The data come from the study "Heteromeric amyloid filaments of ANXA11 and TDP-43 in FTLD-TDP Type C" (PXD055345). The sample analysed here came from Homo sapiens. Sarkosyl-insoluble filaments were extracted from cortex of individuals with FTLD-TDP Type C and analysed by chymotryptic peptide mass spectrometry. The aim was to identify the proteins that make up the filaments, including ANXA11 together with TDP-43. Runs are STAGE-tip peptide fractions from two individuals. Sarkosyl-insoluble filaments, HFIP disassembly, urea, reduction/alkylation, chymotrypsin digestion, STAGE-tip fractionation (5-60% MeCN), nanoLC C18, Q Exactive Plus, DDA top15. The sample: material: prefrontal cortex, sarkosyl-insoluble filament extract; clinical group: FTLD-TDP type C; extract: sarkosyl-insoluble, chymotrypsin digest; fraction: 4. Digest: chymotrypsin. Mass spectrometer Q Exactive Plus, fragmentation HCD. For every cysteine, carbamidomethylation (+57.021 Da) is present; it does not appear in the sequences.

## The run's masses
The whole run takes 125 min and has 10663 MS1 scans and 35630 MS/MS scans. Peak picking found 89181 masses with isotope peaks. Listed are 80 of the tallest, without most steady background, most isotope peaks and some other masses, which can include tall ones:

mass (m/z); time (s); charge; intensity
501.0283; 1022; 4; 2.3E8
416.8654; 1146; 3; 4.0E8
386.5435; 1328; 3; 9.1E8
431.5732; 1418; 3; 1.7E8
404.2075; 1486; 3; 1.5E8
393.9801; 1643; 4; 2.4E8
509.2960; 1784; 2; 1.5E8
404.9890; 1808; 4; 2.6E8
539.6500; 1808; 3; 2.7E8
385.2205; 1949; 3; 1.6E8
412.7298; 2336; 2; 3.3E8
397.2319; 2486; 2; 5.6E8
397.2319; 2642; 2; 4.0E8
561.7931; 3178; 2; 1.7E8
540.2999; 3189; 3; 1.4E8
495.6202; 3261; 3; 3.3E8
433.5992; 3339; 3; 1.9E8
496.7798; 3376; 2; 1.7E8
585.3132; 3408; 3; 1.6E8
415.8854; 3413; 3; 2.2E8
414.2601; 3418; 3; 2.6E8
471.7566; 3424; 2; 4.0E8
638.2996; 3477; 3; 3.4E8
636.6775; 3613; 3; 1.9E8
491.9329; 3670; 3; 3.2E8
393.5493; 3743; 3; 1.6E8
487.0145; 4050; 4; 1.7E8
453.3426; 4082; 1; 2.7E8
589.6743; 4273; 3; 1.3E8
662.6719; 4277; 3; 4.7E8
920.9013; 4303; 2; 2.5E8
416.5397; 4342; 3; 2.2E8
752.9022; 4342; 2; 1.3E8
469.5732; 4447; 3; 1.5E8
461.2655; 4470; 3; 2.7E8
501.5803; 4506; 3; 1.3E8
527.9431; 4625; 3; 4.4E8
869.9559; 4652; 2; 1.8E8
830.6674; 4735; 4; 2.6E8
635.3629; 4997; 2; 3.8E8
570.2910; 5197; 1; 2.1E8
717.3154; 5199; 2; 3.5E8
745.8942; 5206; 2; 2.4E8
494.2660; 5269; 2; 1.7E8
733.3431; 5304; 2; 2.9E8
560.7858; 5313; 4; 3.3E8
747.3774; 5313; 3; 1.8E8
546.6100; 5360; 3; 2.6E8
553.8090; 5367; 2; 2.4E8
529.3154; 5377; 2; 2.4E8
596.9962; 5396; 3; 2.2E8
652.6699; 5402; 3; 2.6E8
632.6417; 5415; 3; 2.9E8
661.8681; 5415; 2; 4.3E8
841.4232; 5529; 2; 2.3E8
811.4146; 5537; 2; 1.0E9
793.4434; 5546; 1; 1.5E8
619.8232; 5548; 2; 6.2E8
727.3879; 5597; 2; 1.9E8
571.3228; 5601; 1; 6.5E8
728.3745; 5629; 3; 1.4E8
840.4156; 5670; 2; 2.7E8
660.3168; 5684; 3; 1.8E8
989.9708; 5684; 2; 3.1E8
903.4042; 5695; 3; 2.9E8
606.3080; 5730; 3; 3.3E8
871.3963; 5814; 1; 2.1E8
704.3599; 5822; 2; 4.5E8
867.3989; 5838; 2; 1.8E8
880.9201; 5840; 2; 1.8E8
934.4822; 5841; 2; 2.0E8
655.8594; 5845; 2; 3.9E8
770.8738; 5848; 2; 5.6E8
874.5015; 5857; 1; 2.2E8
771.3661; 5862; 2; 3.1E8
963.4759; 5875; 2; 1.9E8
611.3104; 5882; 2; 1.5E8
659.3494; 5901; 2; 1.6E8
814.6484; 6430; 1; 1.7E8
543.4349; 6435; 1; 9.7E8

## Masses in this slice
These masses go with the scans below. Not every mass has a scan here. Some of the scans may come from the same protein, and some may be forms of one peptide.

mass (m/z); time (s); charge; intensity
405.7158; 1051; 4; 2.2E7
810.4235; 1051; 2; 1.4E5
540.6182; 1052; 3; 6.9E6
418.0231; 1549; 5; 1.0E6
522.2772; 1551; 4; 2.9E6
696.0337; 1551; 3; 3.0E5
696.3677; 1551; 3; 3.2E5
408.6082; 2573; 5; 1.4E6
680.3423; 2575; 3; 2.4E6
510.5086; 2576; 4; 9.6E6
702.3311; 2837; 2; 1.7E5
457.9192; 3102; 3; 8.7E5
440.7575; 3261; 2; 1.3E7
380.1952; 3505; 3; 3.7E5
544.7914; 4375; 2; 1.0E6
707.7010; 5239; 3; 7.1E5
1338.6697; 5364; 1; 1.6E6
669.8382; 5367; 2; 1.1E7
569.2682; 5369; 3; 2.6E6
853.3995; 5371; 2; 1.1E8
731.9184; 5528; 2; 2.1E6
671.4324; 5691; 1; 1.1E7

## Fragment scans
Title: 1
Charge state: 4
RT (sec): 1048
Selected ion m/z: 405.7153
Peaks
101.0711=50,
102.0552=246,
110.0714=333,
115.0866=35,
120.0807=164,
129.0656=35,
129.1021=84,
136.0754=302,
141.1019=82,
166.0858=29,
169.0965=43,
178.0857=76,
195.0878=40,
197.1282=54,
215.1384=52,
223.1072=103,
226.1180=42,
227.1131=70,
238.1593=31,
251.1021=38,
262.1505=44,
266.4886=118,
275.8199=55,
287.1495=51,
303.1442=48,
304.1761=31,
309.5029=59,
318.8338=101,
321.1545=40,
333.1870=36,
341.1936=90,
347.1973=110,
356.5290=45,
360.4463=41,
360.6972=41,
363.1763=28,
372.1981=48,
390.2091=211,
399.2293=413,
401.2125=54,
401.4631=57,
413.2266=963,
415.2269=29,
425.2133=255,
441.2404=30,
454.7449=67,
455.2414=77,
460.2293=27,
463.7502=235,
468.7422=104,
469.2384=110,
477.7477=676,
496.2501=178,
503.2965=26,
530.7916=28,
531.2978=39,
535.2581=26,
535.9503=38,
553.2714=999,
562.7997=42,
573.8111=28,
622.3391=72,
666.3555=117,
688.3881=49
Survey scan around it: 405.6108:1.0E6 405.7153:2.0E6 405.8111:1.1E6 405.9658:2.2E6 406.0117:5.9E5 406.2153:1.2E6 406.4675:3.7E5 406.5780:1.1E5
Leading candidate: FRKAQGHELGASRY
P(correct): 0.99
Fragment matches:
ion	m/z
y3+	425.2133
y4+	496.2501
y5+	553.2714
y6+	666.3555
b2+	304.1761
b6+	688.3881
b7++	413.2266
b7+++	275.8199
b8++	477.7477
b8+++	318.8338
b9+++	356.5290
b10++	562.7997
y2-NH3+	321.1545
y5-H2O+	535.2581
b2-NH3+	287.1495
b8-H2O++	468.7422
b8-NH3++	469.2384
precursor-H2O++++	401.2125
int. GA	129.0656
int. GH	195.0878
int. GASR	372.1981
imm. Q	101.0711
imm. E	102.0552
imm. H	110.0714
imm. F	120.0807
imm. Y	136.0754
precursor-H2O++++ 13C	401.4631

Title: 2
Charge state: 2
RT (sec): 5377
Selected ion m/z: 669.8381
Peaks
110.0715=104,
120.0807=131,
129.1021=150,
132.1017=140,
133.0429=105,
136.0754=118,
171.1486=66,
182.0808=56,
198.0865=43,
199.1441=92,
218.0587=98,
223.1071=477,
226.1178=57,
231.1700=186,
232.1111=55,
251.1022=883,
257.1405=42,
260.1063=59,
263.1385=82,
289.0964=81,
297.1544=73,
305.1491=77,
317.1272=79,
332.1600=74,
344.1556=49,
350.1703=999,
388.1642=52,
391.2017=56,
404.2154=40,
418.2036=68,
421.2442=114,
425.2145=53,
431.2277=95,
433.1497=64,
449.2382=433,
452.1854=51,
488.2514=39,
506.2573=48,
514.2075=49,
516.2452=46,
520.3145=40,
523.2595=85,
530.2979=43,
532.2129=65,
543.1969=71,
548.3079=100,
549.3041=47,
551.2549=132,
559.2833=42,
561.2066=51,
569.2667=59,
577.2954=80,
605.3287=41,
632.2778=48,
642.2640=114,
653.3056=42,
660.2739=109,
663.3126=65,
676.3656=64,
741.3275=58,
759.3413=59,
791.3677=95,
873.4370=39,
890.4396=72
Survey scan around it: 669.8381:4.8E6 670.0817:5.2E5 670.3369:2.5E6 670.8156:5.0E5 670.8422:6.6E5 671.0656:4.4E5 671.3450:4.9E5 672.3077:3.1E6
Leading candidate: SYVVVGAGSAGCVL
P(correct): 0.99
Fragment matches:
ion	m/z
y1+	132.1017
y2+	231.1700
y3+	391.2017
y7+	663.3126
y9+	791.3677
y10+	890.4396
b2+	251.1022
b3+	350.1703
b4+	449.2382
b5+	548.3079
b6+	605.3287
b7+	676.3656
b3-H2O+	332.1600
b4-H2O+	431.2277
b5-H2O+	530.2979
b10-H2O+	873.4370
a2+	223.1071
a4+	421.2442
a5+	520.3145
int. VV-CO	171.1486
int. VV	199.1441
int. GC	218.0587
int. CV-CO	232.1111
int. CV	260.1063
int. YV	263.1385
int. AGC	289.0964
int. GCV	317.1272
int. AGCV	388.1642
imm. C(cam)	133.0429
imm. Y	136.0754

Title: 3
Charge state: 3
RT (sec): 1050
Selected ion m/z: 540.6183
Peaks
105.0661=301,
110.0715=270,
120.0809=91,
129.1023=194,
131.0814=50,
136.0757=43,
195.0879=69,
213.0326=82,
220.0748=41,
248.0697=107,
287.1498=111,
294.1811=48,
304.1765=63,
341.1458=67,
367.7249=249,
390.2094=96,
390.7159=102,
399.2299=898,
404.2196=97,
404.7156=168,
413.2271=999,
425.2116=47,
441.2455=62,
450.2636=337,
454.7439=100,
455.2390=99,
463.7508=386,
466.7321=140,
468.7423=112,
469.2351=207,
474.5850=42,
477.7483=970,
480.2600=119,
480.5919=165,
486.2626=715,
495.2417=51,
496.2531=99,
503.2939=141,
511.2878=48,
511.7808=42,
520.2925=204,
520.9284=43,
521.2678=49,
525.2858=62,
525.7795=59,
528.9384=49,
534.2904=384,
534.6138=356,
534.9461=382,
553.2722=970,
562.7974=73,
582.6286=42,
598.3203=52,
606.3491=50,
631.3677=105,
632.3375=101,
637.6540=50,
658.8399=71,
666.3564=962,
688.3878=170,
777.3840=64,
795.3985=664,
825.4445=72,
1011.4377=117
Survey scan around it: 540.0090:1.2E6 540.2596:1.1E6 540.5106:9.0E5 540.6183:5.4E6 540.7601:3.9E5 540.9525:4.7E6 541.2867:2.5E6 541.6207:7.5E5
The same neutral mass as scan 1, in a different charge state and at about the same time. Recurring here: scan 1's b6+, b7++, b8++, b10++, y3+, y4+, y5+ and y6+.
Leading candidate: FRKAQGHELGASRY
P(correct): 0.99
Fragment matches:
ion	m/z
y3+	425.2116
y4+	496.2531
y5+	553.2722
y6+	666.3564
y7+	795.3985
y8++	466.7321
y9++	495.2417
y12++	658.8399
b2+	304.1765
b5+	631.3677
b6+	688.3878
b7+	825.4445
b7++	413.2271
b8++	477.7483
b9++	534.2904
b10++	562.7974
b11++	598.3203
y7-H2O+	777.3840
b2-NH3+	287.1498
b7-H2O++	404.2196
b7-NH3++	404.7156
b8-H2O++	468.7423
b8-NH3++	469.2351
b9-H2O++	525.2858
b9-NH3++	525.7795
precursor-H2O+++	534.6138
precursor-NH3+++	534.9461
int. GH	195.0879
imm. H	110.0715
imm. F	120.0809
imm. Y	136.0757

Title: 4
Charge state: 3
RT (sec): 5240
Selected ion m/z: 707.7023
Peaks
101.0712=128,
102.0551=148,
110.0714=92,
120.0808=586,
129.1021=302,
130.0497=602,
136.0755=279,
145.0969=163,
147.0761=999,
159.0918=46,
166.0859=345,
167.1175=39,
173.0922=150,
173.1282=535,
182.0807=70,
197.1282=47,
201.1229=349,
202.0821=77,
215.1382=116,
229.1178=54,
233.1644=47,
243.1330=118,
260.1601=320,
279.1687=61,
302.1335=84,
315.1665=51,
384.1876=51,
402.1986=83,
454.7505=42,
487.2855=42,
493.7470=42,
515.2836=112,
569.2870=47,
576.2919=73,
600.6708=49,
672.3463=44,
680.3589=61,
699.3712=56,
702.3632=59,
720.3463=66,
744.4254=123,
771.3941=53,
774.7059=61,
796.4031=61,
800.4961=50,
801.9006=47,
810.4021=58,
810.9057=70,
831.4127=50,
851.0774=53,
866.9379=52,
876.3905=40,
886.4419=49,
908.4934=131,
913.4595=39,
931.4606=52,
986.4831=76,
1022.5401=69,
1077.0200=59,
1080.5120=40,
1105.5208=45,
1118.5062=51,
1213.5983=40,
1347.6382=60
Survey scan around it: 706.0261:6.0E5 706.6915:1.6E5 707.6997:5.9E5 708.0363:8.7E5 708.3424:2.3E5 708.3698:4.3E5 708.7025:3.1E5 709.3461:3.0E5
Leading candidate: TVSNIKTPKQMDEFIEIQ
P(correct): 0.99
Fragment matches:
ion	m/z
y1+	147.0761
y2+	260.1601
b2+	201.1229
b4+	402.1986
b5+	515.2836
b7+	744.4254
b12++	672.3463
b14++	810.4021
b15++	866.9379
b16++	931.4606
y1-NH3+	130.0497
y2-NH3+	243.1330
y7-NH3+	876.3905
b4-H2O+	384.1876
b14-NH3++	801.9006
a2+	173.1282
a5+	487.2855
int. SN	202.0821
int. SNI	315.1665
imm. Q	101.0712
imm. E	102.0551
imm. F	120.0808
b14++ 13C	810.9057

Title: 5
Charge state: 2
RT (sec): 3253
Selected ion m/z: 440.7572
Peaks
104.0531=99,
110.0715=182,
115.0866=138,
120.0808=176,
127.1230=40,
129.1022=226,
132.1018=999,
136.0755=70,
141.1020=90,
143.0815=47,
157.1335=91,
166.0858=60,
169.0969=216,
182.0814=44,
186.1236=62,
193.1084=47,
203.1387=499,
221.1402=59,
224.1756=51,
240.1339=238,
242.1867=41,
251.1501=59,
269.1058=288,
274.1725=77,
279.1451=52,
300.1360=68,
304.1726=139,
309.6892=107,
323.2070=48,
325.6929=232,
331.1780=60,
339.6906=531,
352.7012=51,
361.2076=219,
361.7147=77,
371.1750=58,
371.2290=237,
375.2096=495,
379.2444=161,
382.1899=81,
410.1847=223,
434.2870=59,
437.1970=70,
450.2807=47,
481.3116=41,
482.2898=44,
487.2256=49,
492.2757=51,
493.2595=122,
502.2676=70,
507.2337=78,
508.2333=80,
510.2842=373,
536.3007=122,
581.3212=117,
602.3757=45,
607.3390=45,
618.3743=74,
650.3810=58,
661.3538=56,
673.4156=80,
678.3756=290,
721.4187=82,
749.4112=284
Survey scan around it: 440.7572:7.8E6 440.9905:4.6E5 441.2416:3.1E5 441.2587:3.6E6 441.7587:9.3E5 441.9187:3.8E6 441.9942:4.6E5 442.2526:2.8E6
Leading candidate: KIHMPAAL
P(correct): 0.99
Fragment matches:
ion	m/z
y1+	132.1018
y2+	203.1387
y3+	274.1725
y4+	371.2290
y5+	502.2676
b2+	242.1867
b3+	379.2444
b4+	510.2842
b5+	607.3390
b5++	304.1726
b6+	678.3756
b6++	339.6906
b7+	749.4112
b7++	375.2096
b2-H2O+	224.1756
b4-H2O+	492.2757
b4-NH3+	493.2595
b6-NH3+	661.3538
b6-NH3++	331.1780
a4+	482.2898
a6+	650.3810
a7+	721.4187
int. AA-CO	115.0866
int. PA-CO	141.1020
int. AA	143.0815
int. PA	169.0969
int. PAA	240.1339
int. IH	251.1501
int. HM	269.1058
int. MPA	300.1360
int. MPAA	371.1750
int. IHM	382.1899
int. HMPA	437.1970
imm. M	104.0531
imm. H	110.0715

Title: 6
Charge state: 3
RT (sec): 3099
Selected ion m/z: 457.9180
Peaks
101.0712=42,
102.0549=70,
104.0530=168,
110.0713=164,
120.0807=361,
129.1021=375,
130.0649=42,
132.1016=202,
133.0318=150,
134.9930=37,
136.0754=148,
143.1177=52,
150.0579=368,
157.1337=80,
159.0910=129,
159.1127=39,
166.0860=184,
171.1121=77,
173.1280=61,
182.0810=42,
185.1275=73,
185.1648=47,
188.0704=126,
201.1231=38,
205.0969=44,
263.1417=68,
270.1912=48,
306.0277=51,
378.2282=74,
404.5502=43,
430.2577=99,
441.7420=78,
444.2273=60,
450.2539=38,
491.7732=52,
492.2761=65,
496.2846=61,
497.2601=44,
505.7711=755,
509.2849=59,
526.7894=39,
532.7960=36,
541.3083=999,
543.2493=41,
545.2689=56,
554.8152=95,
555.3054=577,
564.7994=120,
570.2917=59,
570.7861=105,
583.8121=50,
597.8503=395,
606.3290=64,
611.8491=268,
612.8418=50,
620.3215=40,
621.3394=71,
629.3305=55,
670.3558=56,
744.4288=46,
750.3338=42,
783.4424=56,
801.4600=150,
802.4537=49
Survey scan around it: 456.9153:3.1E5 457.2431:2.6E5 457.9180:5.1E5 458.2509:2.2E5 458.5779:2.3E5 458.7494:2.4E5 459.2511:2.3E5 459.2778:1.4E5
Leading candidate: RLPETREQVLM
P(correct): 0.99
Fragment matches:
ion	m/z
y1+	150.0579
y2+	263.1417
b2+	270.1912
b4+	496.2846
b7++	441.7420
b8++	505.7711
b9++	555.3054
b10++	611.8491
b8-NH3++	497.2601
imm. Q	101.0712
imm. E	102.0549
imm. M	104.0530

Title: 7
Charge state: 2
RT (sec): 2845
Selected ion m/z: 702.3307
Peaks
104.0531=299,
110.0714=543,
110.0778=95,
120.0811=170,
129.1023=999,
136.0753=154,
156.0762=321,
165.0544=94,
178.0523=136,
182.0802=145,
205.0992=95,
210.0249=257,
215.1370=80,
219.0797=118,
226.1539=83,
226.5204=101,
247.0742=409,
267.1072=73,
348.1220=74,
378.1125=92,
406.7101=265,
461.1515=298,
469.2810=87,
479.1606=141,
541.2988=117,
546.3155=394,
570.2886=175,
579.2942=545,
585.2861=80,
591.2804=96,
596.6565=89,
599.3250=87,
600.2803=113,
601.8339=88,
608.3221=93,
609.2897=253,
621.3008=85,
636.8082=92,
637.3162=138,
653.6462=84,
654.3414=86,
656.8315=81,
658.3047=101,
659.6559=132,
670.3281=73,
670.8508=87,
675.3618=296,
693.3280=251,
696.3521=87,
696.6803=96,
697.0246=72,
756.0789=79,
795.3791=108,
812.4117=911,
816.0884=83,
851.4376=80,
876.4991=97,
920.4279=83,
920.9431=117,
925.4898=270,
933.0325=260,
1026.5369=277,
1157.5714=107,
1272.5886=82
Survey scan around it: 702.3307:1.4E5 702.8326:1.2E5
Leading candidate: MDMTIHEGKRW
P(correct): 0.99
Fragment matches:
ion	m/z
y1+	205.0992
y4+	546.3155
y5+	675.3618
y6+	812.4117
y6++	406.7101
y7+	925.4898
y8+	1026.5369
y9+	1157.5714
y9++	579.2942
y10+	1272.5886
y10++	636.8082
b2+	247.0742
b3+	378.1125
b4+	479.1606
b10++	600.2803
y6-NH3+	795.3791
y9-H2O++	570.2886
b4-H2O+	461.1515
b10-H2O++	591.2804
a2+	219.0797
precursor-H2O++	693.3280
int. TI	215.1370
int. HE	267.1072
int. DMT	348.1220
imm. M	104.0531
imm. H	110.0714

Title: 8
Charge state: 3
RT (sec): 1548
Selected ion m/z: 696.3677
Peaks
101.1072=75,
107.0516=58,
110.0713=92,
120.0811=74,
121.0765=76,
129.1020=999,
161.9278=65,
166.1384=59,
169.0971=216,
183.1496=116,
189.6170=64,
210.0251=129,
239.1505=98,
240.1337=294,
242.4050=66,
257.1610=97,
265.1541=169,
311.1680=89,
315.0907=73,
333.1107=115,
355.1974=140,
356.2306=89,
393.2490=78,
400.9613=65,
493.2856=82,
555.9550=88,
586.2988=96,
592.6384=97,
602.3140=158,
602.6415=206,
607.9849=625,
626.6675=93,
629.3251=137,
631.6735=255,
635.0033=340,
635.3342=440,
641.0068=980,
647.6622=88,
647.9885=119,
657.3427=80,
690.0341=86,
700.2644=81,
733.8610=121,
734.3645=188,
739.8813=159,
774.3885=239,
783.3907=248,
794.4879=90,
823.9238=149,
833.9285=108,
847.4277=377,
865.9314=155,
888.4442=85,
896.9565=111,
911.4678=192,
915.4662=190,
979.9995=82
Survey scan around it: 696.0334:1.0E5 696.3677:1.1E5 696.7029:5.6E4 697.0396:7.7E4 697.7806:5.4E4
Leading candidate: KQVHDTNMRAKGTPEKVF selected as M+1
P(correct): 0.90
Fragment matches:
ion	m/z
y2+	265.1541
y3+	393.2490
y13++	739.8813
y15++	865.9314
y16++	915.4662
b2+	257.1610
b3+	356.2306
b4+	493.2856
b13++	734.3645
b15++	847.4277
b16++	911.4678
y5-NH3+	602.3140
b2-H2O+	239.1505
b2-NH3+	240.1337
b2-H2O++	120.0811
b14-NH3++	774.3885
a1+	101.1072
precursor-H2O+++	690.0341
int. PEK	355.1974
imm. H	110.0713

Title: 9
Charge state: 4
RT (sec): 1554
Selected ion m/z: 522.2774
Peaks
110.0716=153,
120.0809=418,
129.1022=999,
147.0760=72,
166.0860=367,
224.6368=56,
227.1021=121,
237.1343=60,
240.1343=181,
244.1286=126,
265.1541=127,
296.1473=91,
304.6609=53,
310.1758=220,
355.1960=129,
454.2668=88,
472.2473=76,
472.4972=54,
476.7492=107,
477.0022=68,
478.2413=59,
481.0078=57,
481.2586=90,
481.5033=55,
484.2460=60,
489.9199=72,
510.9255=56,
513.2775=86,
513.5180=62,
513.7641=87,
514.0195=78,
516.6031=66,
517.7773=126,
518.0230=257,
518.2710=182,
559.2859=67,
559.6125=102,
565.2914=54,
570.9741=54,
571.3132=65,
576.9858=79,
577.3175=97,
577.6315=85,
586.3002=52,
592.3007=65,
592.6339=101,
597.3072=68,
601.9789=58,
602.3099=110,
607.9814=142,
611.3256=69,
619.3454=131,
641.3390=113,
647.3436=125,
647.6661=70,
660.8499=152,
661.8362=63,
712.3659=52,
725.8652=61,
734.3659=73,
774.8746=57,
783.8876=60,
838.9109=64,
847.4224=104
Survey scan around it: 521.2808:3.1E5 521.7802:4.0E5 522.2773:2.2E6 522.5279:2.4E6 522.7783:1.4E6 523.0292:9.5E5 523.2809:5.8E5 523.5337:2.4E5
Leading candidate: KQVHDTNMRAKGTPEKVF
P(correct): 0.90
Fragment matches:
ion	m/z
y1+	166.0860
y2+	265.1541
y5+	619.3454
y5++	310.1758
y15+++	577.6315
b5++	304.6609
b13+++	489.9199
b15++	847.4224
b15+++	565.2914
b16+++	607.9814
y5-NH3+	602.3099
b2-NH3+	240.1343
b2-H2O++	120.0809
b5-NH3++	296.1473
b13-NH3++	725.8652
b15-NH3++	838.9109
precursor-H2O++++	517.7773
precursor-NH3++++	518.0230
int. PEK	355.1960
int. PEKV	454.2668
imm. H	110.0716
precursor-NH3++++ 13C	518.2710

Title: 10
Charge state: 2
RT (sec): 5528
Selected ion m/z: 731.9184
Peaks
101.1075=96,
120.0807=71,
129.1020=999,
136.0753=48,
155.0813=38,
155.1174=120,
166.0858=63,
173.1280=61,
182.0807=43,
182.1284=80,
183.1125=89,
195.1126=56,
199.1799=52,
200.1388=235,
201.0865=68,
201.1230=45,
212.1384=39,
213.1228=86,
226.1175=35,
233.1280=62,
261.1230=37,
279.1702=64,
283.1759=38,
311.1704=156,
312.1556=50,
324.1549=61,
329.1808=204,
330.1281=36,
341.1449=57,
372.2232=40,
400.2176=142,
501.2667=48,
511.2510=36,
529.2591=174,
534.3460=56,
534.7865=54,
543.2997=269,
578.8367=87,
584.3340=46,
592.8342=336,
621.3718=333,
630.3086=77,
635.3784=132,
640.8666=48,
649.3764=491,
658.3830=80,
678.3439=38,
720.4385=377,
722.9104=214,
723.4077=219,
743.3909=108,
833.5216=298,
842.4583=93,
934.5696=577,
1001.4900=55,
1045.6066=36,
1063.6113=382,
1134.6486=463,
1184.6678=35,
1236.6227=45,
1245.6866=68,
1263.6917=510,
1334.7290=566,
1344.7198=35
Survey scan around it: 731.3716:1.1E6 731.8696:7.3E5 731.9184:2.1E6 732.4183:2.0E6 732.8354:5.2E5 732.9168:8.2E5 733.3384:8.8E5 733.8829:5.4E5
Leading candidate: KAEAETLVSRVLF
P(correct): 0.99
Fragment matches:
ion	m/z
y1+	166.0858
y2+	279.1702
y5+	621.3718
y6+	720.4385
y7+	833.5216
y8+	934.5696
y9+	1063.6113
y10+	1134.6486
y11+	1263.6917
y12+	1334.7290
b2+	200.1388
b3+	329.1808
b4+	400.2176
b5+	529.2591
b6+	630.3086
b7+	743.3909
b8+	842.4583
b10++	543.2997
b11+	1184.6678
b11++	592.8342
b12++	649.3764
y9-H2O+	1045.6066
y11-H2O+	1245.6866
b2-H2O+	182.1284
b2-NH3+	183.1125
b3-H2O+	311.1704
b3-NH3+	312.1556
b5-H2O+	511.2510
b10-NH3++	534.7865
b12-NH3++	640.8666
a1+	101.1075
a4+	372.2232
a5+	501.2667
precursor-H2O++	722.9104
precursor-NH3++	723.4077
int. AE	201.0865
int. EAE	330.1281
imm. F	120.0807

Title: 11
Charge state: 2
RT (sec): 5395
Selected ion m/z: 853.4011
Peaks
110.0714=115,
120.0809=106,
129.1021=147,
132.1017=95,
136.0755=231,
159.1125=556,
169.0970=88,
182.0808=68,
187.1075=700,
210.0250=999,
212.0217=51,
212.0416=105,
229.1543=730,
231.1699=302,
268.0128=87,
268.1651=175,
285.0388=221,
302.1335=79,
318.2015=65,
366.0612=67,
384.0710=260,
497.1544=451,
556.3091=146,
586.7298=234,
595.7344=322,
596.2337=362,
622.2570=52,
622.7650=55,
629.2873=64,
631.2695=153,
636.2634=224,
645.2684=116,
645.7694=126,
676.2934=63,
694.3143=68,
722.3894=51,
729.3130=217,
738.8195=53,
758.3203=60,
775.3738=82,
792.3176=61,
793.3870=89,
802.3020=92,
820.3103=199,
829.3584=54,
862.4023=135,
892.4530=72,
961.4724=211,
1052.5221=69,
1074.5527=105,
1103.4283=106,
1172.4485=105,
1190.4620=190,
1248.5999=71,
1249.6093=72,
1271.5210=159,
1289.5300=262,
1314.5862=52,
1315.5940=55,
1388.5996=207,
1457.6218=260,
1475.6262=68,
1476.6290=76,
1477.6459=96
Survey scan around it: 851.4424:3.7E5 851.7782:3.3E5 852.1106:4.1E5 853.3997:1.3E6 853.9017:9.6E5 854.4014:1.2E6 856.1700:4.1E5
Leading candidate: HCAFLEATQQAGYPL
P(correct): 0.90
Fragment matches:
ion	m/z
y1+	132.1017
y2+	229.1543
b5+	629.2873
b6+	758.3203
b7+	829.3584
b12+	1314.5862
b13+	1477.6459
imm. H	110.0714
imm. F	120.0809
imm. Y	136.0755
b12+ 13C	1315.5940

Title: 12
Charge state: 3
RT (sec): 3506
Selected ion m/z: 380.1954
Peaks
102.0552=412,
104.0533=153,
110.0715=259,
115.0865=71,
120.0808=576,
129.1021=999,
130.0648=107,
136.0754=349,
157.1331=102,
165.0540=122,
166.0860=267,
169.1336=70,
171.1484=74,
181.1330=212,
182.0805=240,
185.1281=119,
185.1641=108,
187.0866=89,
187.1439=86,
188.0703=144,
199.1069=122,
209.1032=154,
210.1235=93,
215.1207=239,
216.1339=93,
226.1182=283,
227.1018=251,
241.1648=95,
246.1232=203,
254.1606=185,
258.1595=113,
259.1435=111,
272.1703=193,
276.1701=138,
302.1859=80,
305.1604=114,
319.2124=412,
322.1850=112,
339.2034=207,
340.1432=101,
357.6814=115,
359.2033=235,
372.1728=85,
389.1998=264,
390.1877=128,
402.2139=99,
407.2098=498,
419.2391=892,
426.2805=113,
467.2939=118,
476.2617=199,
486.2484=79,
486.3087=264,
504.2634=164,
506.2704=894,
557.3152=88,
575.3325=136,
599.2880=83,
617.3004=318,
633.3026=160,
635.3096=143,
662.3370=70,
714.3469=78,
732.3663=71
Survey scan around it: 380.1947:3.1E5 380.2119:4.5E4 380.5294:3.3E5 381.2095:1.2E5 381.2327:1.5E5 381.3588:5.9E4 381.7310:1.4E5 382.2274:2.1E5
Leading candidate: KFMPESPRF
P(correct): 0.99
Fragment matches:
ion	m/z
y1+	166.0860
y2+	322.1850
y3+	419.2391
y3++	210.1235
y4+	506.2704
y5+	635.3096
y6+	732.3663
b2+	276.1701
b3+	407.2098
b4+	504.2634
b5+	633.3026
y2-NH3+	305.1604
y3-NH3+	402.2139
y5-H2O+	617.3004
y6-H2O++	357.6814
b2-H2O+	258.1595
b2-NH3+	259.1435
b3-H2O+	389.1998
b3-NH3+	390.1877
b4-H2O+	486.2484
int. PE-CO	199.1069
int. PE	227.1018
int. PR	254.1606
imm. E	102.0552
imm. M	104.0533
imm. F	120.0808

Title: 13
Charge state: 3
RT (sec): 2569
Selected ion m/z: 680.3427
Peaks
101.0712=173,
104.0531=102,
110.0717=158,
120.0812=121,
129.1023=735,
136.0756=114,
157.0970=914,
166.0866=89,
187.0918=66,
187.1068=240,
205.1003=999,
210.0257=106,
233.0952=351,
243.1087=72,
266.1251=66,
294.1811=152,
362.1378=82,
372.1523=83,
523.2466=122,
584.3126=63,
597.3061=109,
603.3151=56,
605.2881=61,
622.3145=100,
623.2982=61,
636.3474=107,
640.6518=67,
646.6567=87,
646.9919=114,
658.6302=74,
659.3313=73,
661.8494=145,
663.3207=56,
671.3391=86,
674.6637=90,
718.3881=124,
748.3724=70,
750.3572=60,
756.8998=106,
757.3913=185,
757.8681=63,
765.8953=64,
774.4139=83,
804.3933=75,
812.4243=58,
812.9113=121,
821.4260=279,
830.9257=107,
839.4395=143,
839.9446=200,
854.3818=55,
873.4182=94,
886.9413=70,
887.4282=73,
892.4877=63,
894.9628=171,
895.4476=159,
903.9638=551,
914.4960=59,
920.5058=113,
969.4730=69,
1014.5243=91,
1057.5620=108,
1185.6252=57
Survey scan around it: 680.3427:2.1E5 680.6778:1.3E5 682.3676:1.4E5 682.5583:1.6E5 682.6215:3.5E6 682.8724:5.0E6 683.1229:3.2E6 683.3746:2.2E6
Leading candidate: TMENQIHQHGKLVNDKF
P(correct): 0.99
Fragment matches:
ion	m/z
y1+	166.0866
y2+	294.1811
y4+	523.2466
y5+	622.3145
y8+	920.5058
y9+	1057.5620
y10+	1185.6252
y11++	661.8494
y12++	718.3881
y14++	839.4395
y15++	903.9638
y16++	969.4730
y16+++	646.6567
b2+	233.0952
b3+	362.1378
b7+	854.3818
b15++	873.4182
y5-NH3+	605.2881
y10-H2O++	584.3126
y14-NH3++	830.9257
y15-H2O++	894.9628
y15-NH3++	895.4476
b13-NH3++	750.3572
a2+	205.1003
precursor-NH3+++	674.6637
int. NQ	243.1087
int. HQ	266.1251
int. ENQ	372.1523
imm. Q	101.0712
imm. M	104.0531
imm. H	110.0717
imm. F	120.0812
y16+++ 13C	646.9919
y14++ 13C	839.9446

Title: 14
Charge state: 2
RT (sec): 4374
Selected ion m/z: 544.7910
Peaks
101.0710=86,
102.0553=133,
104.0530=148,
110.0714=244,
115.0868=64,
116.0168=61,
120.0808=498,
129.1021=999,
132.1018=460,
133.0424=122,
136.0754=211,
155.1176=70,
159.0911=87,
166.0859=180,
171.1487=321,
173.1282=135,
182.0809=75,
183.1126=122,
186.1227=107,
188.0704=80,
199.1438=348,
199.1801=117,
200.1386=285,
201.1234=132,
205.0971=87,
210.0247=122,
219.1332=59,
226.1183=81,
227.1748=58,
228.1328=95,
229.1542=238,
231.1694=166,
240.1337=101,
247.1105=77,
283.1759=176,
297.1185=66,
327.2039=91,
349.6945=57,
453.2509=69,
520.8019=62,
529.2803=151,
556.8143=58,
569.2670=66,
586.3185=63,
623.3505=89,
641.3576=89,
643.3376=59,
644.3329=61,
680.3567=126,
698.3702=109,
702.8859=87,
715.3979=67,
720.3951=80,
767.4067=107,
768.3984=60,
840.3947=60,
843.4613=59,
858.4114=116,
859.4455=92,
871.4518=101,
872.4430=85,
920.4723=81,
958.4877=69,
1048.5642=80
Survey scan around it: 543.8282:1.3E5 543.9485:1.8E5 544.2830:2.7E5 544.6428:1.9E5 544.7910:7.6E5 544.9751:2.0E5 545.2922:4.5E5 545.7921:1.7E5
Compared with scan 2, the neutral mass is about 250.09 Da lighter. Recurring here: scan 2's y1+ and y2+. Shifted by that mass: scan 2's b4+ to 199.1438 (b2+ here).
Leading candidate: VVVGAGSAGCVL
P(correct): 0.90
Fragment matches:
ion	m/z
y1+	132.1018
y2+	231.1694
b2+	199.1438
b8+	641.3576
b9+	698.3702
b10+	858.4114
b8-H2O+	623.3505
b10-H2O+	840.3947
a2+	171.1487
int. VGA	228.1328
int. VVGA	327.2039
imm. C(cam)	133.0424

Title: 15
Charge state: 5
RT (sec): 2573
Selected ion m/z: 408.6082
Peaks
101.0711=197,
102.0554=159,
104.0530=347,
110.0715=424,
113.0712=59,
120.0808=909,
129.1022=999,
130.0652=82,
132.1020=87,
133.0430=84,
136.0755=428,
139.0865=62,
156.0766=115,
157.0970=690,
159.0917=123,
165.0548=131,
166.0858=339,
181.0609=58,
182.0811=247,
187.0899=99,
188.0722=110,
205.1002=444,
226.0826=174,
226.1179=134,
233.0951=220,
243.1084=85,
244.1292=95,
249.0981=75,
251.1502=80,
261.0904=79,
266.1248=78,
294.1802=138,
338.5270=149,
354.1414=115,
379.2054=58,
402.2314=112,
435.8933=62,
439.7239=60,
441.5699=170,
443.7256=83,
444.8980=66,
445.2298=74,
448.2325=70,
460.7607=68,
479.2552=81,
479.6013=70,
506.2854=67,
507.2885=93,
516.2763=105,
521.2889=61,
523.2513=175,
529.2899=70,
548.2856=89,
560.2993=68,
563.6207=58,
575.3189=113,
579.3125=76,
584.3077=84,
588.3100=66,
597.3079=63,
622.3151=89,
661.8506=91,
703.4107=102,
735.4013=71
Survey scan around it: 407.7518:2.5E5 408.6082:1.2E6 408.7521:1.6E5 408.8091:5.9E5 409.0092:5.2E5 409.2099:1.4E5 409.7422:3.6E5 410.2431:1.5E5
Same neutral mass as scan 13, in a different charge state and at about the same time. The peaks in common include scan 13's b2+, y1+, y2+, y4+, y5+ and y11++.
Leading candidate: TMENQIHQHGKLVNDKF
P(correct): 0.99
Fragment matches:
ion	m/z
y1+	166.0858
y2+	294.1802
y4+	523.2513
y5+	622.3151
y6+	735.4013
y8++	460.7607
y9++	529.2899
y11++	661.8506
y11+++	441.5699
b2+	233.0951
a2+	205.1002
int. QIH	379.2054
imm. Q	101.0711
imm. E	102.0554
imm. M	104.0530
imm. H	110.0715
imm. F	120.0808

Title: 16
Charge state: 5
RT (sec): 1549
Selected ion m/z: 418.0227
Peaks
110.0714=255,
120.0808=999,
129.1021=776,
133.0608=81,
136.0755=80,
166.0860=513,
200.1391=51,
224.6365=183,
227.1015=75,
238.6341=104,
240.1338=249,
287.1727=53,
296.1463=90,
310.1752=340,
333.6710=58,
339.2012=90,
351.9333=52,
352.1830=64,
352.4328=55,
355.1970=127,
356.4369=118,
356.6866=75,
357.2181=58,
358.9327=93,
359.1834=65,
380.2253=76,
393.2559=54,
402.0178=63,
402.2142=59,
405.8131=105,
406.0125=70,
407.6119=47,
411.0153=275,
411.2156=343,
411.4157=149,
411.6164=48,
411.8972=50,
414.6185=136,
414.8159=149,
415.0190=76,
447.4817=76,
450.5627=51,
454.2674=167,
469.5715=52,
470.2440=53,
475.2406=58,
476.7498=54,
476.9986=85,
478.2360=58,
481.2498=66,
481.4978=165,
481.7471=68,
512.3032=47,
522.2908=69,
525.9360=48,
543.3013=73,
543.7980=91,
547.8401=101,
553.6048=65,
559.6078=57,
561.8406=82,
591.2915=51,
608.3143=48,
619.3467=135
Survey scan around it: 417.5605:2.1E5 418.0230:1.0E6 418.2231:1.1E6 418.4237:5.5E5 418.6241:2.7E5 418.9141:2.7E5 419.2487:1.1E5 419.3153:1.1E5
Same neutral mass as scan 9, at another charge and at about the same time. Shared peaks include scan 9's y1+, y5+ and y5++.
Leading candidate: KQVHDTNMRAKGTPEKVF
P(correct): 0.90
Fragment matches:
ion	m/z
y1+	166.0860
y4+	522.2908
y5+	619.3467
y5++	310.1752
b5+	608.3143
b10++	591.2915
y6-NH3++	352.1830
b2-NH3+	240.1338
b2-H2O++	120.0808
b3-NH3+	339.2012
b4-NH3++	238.6341
b5-NH3++	296.1463
precursor-NH3^5	414.6185
int. KGT	287.1727
int. PEK	355.1970
int. MRA	359.1834
int. PEKV	454.2674
imm. H	110.0714
precursor-NH3^5 13C	414.8159
precursor-NH3^5 13C2	415.0190

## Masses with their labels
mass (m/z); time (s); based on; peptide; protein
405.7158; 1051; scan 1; FRKAQGHELGASRY; CHDH
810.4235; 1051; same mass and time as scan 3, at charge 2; FRKAQGHELGASRY; CHDH
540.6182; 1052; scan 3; FRKAQGHELGASRY; CHDH
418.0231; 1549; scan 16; KQVHDTNMRAKGTPEKVF; SV2B
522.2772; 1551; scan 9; KQVHDTNMRAKGTPEKVF; SV2B
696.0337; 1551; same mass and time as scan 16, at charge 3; KQVHDTNMRAKGTPEKVF; SV2B
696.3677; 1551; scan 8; KQVHDTNMRAKGTPEKVF selected as M+1; SV2B
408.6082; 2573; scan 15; TMENQIHQHGKLVNDKF; SV2B
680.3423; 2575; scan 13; TMENQIHQHGKLVNDKF; SV2B
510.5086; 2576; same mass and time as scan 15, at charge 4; TMENQIHQHGKLVNDKF; SV2B
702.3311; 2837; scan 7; MDMTIHEGKRW; CHDH
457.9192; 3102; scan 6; RLPETREQVLM; SV2B
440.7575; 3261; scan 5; KIHMPAAL; CHDH
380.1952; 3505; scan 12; KFMPESPRF; SV2B
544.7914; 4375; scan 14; VVVGAGSAGCVL; CHDH
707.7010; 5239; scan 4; TVSNIKTPKQMDEFIEIQ; SV2B
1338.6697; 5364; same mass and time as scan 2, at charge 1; SYVVVGAGSAGCVL; CHDH
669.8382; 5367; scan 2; SYVVVGAGSAGCVL; CHDH
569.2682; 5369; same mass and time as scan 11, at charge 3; HCAFLEATQQAGYPL; CHDH
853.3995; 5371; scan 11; HCAFLEATQQAGYPL; CHDH
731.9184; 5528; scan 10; KAEAETLVSRVLF; CHDH
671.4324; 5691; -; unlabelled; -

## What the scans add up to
- Scans 1, 2, 3, 5, 7, 10, 11 and 14: 7 peptides of Choline dehydrogenase, mitochondrial (CHDH, Q8NE62). These scans cover residues 42-55, 87-94, 167-180, 199-213, 228-238 and 255-267 of its 594 residues.
- Scans 4, 6, 8, 9, 12, 13, 15 and 16: 5 peptides of Synaptic vesicle glycoprotein 2B (SV2B, Q7L1I2). These scans cover residues 295-303, 318-353, 443-459 and 673-683 of its 683 residues.